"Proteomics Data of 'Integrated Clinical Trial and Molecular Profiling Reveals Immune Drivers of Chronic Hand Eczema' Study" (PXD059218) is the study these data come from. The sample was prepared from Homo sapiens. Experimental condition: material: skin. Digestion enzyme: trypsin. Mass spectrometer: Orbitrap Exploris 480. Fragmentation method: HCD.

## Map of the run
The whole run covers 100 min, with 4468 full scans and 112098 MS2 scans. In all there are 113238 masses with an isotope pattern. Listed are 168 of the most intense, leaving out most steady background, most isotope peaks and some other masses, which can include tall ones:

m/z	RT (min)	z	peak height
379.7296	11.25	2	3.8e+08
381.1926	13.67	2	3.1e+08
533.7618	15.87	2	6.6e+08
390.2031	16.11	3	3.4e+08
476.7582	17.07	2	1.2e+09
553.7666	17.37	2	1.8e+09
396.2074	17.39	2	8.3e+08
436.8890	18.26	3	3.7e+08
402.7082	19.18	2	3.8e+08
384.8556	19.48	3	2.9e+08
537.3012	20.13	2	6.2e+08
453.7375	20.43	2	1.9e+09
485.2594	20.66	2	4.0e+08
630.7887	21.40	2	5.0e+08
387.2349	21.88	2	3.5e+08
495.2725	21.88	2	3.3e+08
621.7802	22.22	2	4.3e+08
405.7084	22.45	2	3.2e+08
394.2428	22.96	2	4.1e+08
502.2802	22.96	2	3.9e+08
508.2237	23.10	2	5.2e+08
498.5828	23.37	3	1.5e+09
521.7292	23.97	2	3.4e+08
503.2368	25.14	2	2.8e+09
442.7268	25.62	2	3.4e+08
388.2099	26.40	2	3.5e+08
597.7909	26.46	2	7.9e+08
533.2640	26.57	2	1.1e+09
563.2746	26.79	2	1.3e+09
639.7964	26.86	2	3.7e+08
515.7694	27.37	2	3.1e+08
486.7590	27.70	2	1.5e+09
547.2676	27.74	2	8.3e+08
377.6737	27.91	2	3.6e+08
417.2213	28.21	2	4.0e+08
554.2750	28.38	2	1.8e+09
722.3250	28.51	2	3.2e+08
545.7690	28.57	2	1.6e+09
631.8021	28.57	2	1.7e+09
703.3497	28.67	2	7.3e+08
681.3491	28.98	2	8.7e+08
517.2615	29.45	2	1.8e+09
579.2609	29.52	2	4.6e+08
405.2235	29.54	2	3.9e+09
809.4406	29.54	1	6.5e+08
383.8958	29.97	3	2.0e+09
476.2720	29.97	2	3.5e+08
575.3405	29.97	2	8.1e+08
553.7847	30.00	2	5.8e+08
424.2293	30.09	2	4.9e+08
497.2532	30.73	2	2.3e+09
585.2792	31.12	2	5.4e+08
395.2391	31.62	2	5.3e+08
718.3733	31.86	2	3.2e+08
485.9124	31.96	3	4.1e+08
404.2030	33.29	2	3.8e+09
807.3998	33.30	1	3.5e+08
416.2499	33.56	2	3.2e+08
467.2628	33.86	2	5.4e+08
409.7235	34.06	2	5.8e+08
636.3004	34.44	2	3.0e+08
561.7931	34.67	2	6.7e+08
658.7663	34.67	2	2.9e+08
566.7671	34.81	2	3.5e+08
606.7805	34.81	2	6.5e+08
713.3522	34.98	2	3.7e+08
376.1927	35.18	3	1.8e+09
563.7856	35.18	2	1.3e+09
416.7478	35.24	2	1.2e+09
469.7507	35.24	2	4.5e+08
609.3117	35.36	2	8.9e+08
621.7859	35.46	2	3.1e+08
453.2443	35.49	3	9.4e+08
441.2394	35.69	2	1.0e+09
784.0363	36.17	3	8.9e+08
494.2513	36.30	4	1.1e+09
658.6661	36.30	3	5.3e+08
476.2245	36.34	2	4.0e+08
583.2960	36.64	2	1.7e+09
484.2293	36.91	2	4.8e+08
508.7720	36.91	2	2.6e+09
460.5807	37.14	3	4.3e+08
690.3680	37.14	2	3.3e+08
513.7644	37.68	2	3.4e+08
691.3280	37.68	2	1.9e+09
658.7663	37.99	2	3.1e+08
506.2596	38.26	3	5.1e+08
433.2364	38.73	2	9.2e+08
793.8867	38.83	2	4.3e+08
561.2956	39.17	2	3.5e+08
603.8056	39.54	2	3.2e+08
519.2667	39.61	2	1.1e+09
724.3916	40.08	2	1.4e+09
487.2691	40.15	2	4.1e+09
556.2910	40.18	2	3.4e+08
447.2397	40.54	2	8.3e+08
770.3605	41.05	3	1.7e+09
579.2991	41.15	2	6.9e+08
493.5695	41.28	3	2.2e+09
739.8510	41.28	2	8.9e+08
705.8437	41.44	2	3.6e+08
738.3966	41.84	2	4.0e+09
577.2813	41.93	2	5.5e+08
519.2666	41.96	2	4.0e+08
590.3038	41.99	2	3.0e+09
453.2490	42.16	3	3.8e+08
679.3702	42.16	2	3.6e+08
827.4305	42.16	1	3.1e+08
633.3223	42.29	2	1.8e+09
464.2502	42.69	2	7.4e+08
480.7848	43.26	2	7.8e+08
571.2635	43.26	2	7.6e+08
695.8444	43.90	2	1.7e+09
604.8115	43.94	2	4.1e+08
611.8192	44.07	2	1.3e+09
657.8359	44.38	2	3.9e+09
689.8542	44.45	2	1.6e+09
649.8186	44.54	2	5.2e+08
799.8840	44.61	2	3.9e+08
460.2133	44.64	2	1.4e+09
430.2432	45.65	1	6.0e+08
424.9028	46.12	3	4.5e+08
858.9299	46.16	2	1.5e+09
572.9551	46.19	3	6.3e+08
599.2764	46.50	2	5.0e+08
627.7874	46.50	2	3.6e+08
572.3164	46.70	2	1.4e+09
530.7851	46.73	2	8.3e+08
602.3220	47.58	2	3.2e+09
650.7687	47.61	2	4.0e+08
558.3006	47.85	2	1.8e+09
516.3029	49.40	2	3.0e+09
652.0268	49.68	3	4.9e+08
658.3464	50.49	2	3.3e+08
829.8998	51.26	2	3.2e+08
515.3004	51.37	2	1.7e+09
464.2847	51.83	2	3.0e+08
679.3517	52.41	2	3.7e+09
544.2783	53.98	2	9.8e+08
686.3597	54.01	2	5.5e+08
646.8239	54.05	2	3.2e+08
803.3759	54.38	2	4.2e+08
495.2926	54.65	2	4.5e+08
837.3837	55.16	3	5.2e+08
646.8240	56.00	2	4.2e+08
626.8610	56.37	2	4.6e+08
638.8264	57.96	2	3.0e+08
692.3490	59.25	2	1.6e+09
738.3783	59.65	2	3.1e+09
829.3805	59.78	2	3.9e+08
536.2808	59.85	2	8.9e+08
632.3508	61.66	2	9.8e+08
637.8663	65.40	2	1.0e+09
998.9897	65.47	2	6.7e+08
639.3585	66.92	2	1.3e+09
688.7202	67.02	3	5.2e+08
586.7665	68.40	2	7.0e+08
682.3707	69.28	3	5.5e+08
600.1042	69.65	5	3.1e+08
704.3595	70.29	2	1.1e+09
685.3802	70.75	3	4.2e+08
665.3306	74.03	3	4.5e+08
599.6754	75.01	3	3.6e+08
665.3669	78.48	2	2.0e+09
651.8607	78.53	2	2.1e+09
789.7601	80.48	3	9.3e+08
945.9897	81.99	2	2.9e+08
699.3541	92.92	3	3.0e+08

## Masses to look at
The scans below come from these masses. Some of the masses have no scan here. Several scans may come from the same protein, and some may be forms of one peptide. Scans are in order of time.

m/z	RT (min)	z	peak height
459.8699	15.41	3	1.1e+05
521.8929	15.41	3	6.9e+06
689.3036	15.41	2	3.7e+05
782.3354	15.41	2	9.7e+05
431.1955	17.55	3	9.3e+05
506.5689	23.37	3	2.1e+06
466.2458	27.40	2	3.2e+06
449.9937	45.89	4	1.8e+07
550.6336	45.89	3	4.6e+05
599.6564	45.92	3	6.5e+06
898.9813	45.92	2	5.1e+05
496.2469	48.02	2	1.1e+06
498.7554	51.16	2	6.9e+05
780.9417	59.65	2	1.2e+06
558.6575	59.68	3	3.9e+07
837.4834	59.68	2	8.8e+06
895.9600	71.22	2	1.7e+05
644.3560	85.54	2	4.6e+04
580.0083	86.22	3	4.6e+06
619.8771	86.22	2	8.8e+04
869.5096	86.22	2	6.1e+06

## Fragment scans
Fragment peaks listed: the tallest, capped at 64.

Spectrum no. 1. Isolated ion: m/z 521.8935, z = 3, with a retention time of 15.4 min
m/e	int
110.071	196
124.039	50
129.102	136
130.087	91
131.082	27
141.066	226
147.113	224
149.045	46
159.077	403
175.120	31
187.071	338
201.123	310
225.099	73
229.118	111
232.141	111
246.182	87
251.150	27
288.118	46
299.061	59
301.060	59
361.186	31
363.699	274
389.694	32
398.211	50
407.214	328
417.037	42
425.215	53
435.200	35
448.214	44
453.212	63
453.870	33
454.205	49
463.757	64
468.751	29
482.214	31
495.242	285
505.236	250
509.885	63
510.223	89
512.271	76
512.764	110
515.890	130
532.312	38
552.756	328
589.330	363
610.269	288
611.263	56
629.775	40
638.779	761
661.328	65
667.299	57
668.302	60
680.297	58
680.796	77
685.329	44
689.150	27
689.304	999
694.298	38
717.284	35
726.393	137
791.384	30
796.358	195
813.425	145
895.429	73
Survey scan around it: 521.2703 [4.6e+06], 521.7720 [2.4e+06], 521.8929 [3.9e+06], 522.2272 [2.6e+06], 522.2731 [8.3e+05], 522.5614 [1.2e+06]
Peak labels:
159.08 a2
175.12 y1
187.07 b2
232.14 y2
288.12 b3
361.19 y3
448.21 y4
495.24 y10^2
505.24 y5
515.89 precursor-18^3
552.76 y11^2
610.27 y12^2
629.78 y13-18^2
638.78 y13^2
661.33 y7
680.30 y14-18^2
680.80 y14-17^2
689.30 y14^2
Top candidate: GETGDDGRDGVGSEGR 0.99
Likely also present: HLSDSINQK, charge 2, m/z 521.27; its peaks: y1 147.11, b2 251.15, b4 453.21, y5 589.33, y7 791.38, b8 895.43

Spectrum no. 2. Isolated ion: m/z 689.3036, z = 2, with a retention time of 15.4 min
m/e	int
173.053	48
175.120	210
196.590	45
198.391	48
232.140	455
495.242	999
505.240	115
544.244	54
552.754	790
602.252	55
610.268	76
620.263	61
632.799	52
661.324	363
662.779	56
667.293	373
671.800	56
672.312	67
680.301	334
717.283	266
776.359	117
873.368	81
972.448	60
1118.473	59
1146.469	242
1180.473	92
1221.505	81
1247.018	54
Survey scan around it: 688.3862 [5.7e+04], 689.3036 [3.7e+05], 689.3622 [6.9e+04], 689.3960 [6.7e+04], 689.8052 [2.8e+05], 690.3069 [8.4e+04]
Compared with scan 1, this peptide measures about 186.07 Da lighter. The two peak together, so the shorter may have broken off the longer in the ion source. Shared peaks include that scan's y1, y2, y5, y7, y10^2, y11^2 and y12^2.
Peak labels:
175.12 y1
232.14 y2
495.24 y10^2
505.24 y5
544.24 y11-17^2
552.75 y11^2
602.25 b6
610.27 y12^2
661.32 y7
680.30 precursor-18^2
717.28 b7
776.36 y8
873.37 b9
972.45 y10-17
1118.47 a12
1146.47 b12
Top candidate: TGDDGRDGVGSEGR 0.99

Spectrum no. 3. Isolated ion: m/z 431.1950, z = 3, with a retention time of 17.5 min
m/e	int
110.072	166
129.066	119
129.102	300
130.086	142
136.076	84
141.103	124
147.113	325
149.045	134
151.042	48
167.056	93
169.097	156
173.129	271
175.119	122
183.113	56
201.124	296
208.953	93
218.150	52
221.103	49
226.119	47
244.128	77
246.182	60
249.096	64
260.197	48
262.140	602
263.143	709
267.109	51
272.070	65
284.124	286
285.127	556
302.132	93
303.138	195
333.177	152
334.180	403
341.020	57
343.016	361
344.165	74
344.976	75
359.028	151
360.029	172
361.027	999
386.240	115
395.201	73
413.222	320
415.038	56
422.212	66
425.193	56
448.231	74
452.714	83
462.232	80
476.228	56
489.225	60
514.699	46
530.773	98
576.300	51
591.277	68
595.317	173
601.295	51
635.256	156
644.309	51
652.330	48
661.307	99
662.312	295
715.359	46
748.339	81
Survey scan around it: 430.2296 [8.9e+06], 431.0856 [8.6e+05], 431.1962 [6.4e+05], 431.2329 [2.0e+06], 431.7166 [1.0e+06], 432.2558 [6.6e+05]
Peak labels:
110.07 Imm-H
129.10 y1-18
130.09 y1-17
136.08 Imm-Y
147.11 y1
246.18 y2
272.07 b2-17
395.20 y6^2
425.19 precursor-18^3
452.71 y7^2
514.70 b8-18^2
652.33 y5
Top candidate: QC(+57.02)VDHYNEVK 0.80

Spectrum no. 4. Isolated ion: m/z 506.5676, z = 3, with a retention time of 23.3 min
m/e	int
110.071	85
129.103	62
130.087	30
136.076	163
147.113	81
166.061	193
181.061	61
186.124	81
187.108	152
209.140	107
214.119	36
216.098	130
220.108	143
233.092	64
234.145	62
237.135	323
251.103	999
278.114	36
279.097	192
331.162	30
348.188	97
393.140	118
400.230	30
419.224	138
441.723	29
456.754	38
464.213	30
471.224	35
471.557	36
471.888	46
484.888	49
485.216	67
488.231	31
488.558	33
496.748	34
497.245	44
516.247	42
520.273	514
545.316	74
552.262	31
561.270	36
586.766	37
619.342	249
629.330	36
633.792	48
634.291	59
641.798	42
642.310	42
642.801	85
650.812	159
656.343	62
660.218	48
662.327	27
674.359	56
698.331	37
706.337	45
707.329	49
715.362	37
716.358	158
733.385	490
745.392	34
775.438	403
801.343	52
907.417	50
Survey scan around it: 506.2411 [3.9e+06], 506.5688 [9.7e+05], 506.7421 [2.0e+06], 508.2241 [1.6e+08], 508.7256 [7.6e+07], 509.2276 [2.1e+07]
Peak labels: none made
Top candidate: unidentified
Some peaks fit a peptide that may have been co-isolated: DYNVTANSK, charge 2, m/z 506.24; its peaks: y1 147.11, y2 234.15, b2 279.10, y3 348.19, b3 393.14, y4 419.22, y5 520.27, y6 619.34, y7 733.39

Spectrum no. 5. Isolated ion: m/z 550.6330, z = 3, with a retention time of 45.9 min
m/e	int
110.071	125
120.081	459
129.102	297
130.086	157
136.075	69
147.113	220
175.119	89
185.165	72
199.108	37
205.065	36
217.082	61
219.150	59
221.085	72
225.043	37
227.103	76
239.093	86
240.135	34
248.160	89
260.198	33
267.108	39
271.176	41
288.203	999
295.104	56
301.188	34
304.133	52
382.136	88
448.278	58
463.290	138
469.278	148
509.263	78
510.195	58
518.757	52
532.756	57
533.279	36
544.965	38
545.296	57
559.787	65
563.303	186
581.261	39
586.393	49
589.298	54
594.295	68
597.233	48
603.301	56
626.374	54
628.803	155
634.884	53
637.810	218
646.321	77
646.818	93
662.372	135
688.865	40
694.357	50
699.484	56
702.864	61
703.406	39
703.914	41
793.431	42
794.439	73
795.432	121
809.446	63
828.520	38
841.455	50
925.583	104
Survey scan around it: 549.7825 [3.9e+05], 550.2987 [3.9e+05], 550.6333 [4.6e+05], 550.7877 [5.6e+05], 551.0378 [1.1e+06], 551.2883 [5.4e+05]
Peak labels:
110.07 Imm-H
129.10 y1-18
130.09 y1-17
147.11 y1
217.08 a2
382.14 b3
463.29 y8^2
469.28 y12^3
510.20 b4
532.76 b9^2
544.97 precursor-17^3
545.30 precursor-17^3 13C
586.39 y5
589.30 b10^2
597.23 b5
626.37 y11-17^2
634.88 y11^2
637.81 b11-17^2
646.32 b11^2
646.82 b11^2 13C
694.36 b12-17^2
699.48 y6
702.86 b12^2
703.41 y12^2
703.91 y12^2 13C
828.52 y7
925.58 y8
Top candidate: DEHQSKPEILNLVK 0.99

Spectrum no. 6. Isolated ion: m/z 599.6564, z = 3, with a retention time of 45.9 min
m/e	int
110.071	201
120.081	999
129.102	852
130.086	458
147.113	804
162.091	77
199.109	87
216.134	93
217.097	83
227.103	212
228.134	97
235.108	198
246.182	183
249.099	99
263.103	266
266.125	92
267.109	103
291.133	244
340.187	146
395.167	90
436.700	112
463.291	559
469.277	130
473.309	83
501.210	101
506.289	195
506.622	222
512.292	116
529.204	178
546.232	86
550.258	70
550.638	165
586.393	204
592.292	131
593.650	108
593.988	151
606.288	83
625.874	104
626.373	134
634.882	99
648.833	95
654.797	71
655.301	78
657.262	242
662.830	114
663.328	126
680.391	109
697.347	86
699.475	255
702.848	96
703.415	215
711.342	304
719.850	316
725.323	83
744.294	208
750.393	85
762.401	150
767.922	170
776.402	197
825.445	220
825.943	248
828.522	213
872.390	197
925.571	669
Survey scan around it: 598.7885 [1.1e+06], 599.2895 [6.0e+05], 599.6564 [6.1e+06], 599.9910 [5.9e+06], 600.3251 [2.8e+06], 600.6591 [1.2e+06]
Relative to scan 5, the neutral mass is about 147.07 Da heavier. Recurring here: that scan's y5, y6, y7, y8, y8^2, y11^2, y12^2 and y12^3. Shifted by that mass, divided by the ion's charge: that scan's b3 to 529.20 (b4 here), b4 to 657.26 (b5 here), b5 to 744.29 (b6 here), b9^2 to 606.29 (b10^2 here), b10^2 to 662.83 (b11^2 here).
Peak labels:
110.07 Imm-H
120.08 Imm-F
129.10 y1-18
130.09 y1-17
147.11 y1
199.11 internal PE-28
216.13 internal SK
227.10 internal PE
228.13 internal LN
235.11 a2
246.18 y2
249.10 internal EH-18
263.10 b2
266.13 internal HQ
267.11 internal EH
340.19 internal PEI
395.17 internal EHQ
436.70 b7^2
463.29 y8^2
469.28 y12^3
473.31 y4
501.21 a4
512.29 y13^3
529.20 b4
550.64 y14^3
586.39 y5
593.65 precursor-18^3
593.99 precursor-17^3
606.29 b10^2
625.87 y11-18^2
626.37 y11-17^2
634.88 y11^2
657.26 b5
662.83 b11^2
663.33 b11^2 13C
699.48 y6
703.42 y12^2
711.34 b12-17^2
719.85 b12^2
744.29 b6
767.92 y13^2
776.40 b13^2
825.45 y14^2
825.94 y14^2 13C
828.52 y7
872.39 b7
925.57 y8
Top candidate: FDEHQSKPEILNLVK 0.99

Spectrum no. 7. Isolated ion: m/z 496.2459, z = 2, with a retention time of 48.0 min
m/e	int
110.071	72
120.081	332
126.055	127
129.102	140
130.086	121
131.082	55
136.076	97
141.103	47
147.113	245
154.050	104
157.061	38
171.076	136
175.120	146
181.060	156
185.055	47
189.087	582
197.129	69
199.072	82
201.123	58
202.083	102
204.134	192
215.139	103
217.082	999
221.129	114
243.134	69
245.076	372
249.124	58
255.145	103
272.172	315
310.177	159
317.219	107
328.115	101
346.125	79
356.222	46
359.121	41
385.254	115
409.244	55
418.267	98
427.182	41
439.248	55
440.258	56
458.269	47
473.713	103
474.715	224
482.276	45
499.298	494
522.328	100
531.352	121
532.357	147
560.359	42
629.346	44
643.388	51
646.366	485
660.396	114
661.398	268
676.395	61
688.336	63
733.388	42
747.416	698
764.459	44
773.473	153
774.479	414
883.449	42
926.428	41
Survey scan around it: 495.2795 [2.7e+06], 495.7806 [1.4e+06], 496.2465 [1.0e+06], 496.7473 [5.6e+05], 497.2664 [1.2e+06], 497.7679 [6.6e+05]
Peak labels:
120.08 Imm-F
175.12 y1
217.08 a2
221.13 internal TF-28
245.08 b2
249.12 internal TF
255.15 y2-17
272.17 y2
328.12 b3-18
346.13 b3
385.25 y3
482.28 y4-17
499.30 y4
629.35 y5-17
646.37 y5
747.42 y6
Top candidate: DETFNLPR 0.99
Likely also present: SELELTLGK, charge 2, m/z 495.28; its peaks: y1 147.11, y2 204.13, y3 317.22, y4 418.27, y5 531.35, y6 660.40, y7 773.47

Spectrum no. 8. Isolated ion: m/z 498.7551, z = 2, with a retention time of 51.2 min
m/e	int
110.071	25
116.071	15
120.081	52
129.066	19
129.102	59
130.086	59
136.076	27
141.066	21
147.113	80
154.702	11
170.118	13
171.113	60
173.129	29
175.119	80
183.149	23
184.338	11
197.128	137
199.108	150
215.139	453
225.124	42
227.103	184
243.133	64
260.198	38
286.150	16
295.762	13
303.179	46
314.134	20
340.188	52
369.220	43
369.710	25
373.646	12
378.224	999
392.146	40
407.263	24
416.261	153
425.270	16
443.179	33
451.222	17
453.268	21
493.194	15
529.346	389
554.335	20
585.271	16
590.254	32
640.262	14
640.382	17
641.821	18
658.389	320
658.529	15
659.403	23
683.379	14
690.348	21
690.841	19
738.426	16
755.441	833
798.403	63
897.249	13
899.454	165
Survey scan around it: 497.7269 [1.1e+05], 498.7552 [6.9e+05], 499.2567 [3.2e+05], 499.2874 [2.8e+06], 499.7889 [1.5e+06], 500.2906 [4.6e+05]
Peak labels:
120.08 Imm-F
129.10 y1-18
130.09 y1-17
147.11 y1
171.11 a2
199.11 b2
260.20 y2
314.13 b3
407.26 y3
443.18 b4
554.34 y4
590.25 b5
683.38 y5
798.40 y6
899.45 y7
Top candidate: PTDEFFLK 0.99

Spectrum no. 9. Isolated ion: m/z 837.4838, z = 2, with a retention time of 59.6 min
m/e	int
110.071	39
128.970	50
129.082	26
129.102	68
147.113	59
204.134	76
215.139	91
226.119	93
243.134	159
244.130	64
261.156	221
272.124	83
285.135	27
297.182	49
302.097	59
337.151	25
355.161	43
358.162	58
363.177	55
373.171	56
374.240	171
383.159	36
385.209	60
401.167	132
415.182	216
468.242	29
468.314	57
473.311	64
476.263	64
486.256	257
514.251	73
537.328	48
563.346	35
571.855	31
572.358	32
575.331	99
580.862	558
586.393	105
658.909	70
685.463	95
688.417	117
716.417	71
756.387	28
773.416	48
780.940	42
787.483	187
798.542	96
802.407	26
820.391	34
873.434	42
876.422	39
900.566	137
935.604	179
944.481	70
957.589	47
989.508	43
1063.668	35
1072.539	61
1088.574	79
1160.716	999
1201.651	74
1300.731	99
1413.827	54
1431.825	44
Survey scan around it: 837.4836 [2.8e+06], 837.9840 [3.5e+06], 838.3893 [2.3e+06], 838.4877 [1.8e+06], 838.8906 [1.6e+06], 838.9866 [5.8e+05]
Peak labels:
110.07 Imm-H
129.10 y1-18
147.11 y1
204.13 y2
215.14 a2
226.12 internal PQ
243.13 b2
244.13 y3-17
261.16 y3
272.12 internal DGV
302.10 internal EDG
358.16 b3
363.18 internal PQH
374.24 y4
401.17 internal EDGV
415.18 b4
473.31 y5
476.26 internal PQHL
486.26 b9-18^2
514.25 b5
575.33 internal PQHLV
580.86 y11^2
586.39 y6
658.91 y13^2
685.46 y7
688.42 internal PQHLVL
716.42 y14^2
780.94 y15^2
798.54 y8
876.42 b8
935.60 y9
989.51 b9
1063.67 y10
1088.57 b10
1160.72 y11
1201.65 b11
1300.73 b12
1413.83 b13
1431.83 y14
Top candidate: IEDGVPQHLVLVLGGK 0.99

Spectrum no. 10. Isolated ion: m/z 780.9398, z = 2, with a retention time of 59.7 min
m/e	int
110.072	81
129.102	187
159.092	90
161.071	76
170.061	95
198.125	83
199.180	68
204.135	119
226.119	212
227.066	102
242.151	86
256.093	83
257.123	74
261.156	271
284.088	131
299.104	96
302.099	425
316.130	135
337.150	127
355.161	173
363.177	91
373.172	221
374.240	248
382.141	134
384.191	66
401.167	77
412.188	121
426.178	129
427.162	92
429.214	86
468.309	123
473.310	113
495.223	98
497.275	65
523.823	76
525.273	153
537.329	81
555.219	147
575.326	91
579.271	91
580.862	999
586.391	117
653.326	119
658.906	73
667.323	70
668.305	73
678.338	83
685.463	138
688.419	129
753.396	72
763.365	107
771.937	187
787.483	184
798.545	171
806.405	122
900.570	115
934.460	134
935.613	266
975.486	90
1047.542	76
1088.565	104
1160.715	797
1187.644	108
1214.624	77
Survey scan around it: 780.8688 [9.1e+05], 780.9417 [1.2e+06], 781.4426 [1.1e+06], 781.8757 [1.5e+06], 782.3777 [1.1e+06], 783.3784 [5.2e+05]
Compared with scan 9, this peptide measures about 113.09 Da lighter. The peaks in common include scan 9's y5, y6, y7, y8, y9, y11, y11^2 and y13^2. Moved by the same mass: scan 9's b4 to 302.10 (b3 here), b5 to 401.17 (b4 here), b10 to 975.49 (b9 here), b11 to 1088.57 (b10 here), b12 to 1187.64 (b11 here).
Peak labels:
110.07 Imm-H
129.10 y1-18
198.13 internal PQ-28
204.14 y2
226.12 internal PQ
227.07 b2-18
261.16 y3
284.09 b3-18
302.10 b3
363.18 internal PQH
373.17 a4
374.24 y4
401.17 b4
468.31 y9^2
473.31 y5
523.82 y10-17^2
575.33 internal PQHLV
580.86 y11^2
586.39 y6
658.91 y13^2
685.46 y7
688.42 internal PQHLVL
771.94 precursor-18^2
798.55 y8
935.61 y9
975.49 b9
1088.57 b10
1160.72 y11
1187.64 b11
Top candidate: EDGVPQHLVLVLGGK 0.99

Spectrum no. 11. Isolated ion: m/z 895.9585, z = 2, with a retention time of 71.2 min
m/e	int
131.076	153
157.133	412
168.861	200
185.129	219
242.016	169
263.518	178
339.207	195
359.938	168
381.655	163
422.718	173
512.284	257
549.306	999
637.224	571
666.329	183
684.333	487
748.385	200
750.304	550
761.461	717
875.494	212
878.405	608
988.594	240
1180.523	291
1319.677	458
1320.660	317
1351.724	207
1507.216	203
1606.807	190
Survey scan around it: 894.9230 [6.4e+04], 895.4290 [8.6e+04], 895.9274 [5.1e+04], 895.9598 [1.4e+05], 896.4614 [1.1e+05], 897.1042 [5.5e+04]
Peak labels:
157.13 a2
185.13 b2
339.21 internal PLQ
761.46 y6
875.49 y7
988.59 y8
1319.68 y11
1606.81 y14
Top candidate: ALTDAGC(+57.02)NLNPLQYIK 0.90

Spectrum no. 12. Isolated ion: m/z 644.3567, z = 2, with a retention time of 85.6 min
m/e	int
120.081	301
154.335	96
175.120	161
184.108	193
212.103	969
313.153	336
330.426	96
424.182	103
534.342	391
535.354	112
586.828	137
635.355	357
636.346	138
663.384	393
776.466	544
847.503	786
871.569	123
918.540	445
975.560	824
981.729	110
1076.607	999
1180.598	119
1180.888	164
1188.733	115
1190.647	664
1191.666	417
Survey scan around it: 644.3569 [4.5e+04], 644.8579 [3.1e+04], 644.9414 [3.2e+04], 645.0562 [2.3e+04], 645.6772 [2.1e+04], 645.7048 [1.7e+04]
Peak labels:
120.08 Imm-F
175.12 y1
184.11 a2
212.10 b2
313.15 b3
424.18 b5-17
534.34 y4
586.83 y11-18^2
635.36 precursor-18^2
663.38 y5
776.47 y6
847.50 y7
918.54 y8
975.56 y9
1076.61 y10
1190.65 y11
Top candidate: PNTGAALEFVLR 0.99

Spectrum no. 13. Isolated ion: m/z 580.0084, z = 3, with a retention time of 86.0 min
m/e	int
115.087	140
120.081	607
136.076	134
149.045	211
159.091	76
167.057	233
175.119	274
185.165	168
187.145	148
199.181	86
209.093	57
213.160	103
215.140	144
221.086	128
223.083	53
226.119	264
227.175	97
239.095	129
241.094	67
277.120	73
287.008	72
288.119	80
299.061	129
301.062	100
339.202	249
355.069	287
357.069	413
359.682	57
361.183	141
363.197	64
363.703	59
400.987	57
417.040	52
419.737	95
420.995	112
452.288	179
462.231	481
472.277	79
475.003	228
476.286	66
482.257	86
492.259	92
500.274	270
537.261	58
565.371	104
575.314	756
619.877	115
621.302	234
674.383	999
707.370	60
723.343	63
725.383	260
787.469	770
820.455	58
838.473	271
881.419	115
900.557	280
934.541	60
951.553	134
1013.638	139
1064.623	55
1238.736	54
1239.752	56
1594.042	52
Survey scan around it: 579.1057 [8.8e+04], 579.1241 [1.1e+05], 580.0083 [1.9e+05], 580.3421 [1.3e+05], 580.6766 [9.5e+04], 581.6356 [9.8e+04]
Peak labels:
175.12 y1
185.17 internal IV-28
187.15 a2
199.18 internal LL-28
213.16 internal IV
215.14 b2
226.12 internal PQ
227.18 internal LL
288.12 internal TEG
339.20 internal PQL
361.18 y3
452.29 internal PQLL
462.23 y4
472.28 a5
482.26 b5-18
500.27 b5
565.37 internal PQLLI
575.31 y5
619.88 y11^2
674.38 y6
707.37 b7-18
725.38 b7
787.47 y7
820.46 b8-18
838.47 b8
900.56 y8
951.55 b9
1013.64 y9
1064.62 b10
1238.74 y11
Top candidate: ITEGVPQLLIVLTADR 0.99

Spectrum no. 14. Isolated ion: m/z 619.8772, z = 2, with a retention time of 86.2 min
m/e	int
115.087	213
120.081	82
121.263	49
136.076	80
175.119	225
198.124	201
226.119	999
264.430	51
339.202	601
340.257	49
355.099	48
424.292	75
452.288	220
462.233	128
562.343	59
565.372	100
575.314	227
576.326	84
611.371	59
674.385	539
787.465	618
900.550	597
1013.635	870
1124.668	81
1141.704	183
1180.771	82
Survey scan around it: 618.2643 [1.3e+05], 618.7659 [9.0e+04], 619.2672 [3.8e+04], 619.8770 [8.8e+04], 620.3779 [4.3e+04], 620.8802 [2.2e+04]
Against scan 13, the neutral mass is about 499.26 Da lighter. The two peak together, so the shorter may have broken off the longer in the ion source. The peaks in common include scan 13's y1, y4, y5, y6, y7, y8 and y9. Moved by the same mass: that scan's b7 to 226.12 (b2 here), b8 to 339.20 (b3 here), b9 to 452.29 (b4 here), b10 to 565.37 (b5 here).
Peak labels:
175.12 y1
198.12 a2
226.12 b2
339.20 b3
340.26 internal LLI
424.29 a4
452.29 b4
462.23 y4
562.34 y10-18^2
565.37 b5
575.31 y5
611.37 precursor-17^2
674.39 y6
787.47 y7
900.55 y8
1013.64 y9
1124.67 y10-17
1141.70 y10
Top candidate: PQLLIVLTADR 0.99

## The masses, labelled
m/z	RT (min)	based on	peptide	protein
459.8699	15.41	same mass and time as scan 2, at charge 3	TGDDGRDGVGSEGR	COL6A3
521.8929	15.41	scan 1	GETGDDGRDGVGSEGR	COL6A3
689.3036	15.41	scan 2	TGDDGRDGVGSEGR	COL6A3
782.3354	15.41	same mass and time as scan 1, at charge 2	GETGDDGRDGVGSEGR	COL6A3
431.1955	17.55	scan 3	QC(+57.02)VDHYNEVK (uncertain)	NDUFA10, if the peptide is right
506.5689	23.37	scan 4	unknown	-
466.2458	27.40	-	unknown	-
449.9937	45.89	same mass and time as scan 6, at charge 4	FDEHQSKPEILNLVK	COL6A3
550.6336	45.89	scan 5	DEHQSKPEILNLVK	COL6A3
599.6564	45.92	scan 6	FDEHQSKPEILNLVK	COL6A3
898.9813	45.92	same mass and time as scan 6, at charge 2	FDEHQSKPEILNLVK	COL6A3
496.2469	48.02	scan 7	DETFNLPR	GBP1
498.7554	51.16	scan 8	PTDEFFLK	COL6A3
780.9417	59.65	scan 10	EDGVPQHLVLVLGGK	COL6A3
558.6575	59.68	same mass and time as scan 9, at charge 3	IEDGVPQHLVLVLGGK	COL6A3
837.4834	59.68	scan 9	IEDGVPQHLVLVLGGK	COL6A3
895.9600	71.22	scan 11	ALTDAGC(+57.02)NLNPLQYIK	SCFD1
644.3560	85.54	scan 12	PNTGAALEFVLR	COL6A3
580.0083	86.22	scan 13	ITEGVPQLLIVLTADR	COL6A3
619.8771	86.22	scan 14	PQLLIVLTADR	COL6A3
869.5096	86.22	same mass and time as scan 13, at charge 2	ITEGVPQLLIVLTADR	COL6A3

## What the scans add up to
- Scans 1, 2, 5, 6, 8, 9, 10, 12, 13 and 14: 10 peptides of Collagen alpha-3(VI) chain (COL6A3, P12111). These scans cover residues 890-904, 1106-1117, 1128-1143, 1536-1551, 1687-1694 and 2291-2306 of its 3177 residues.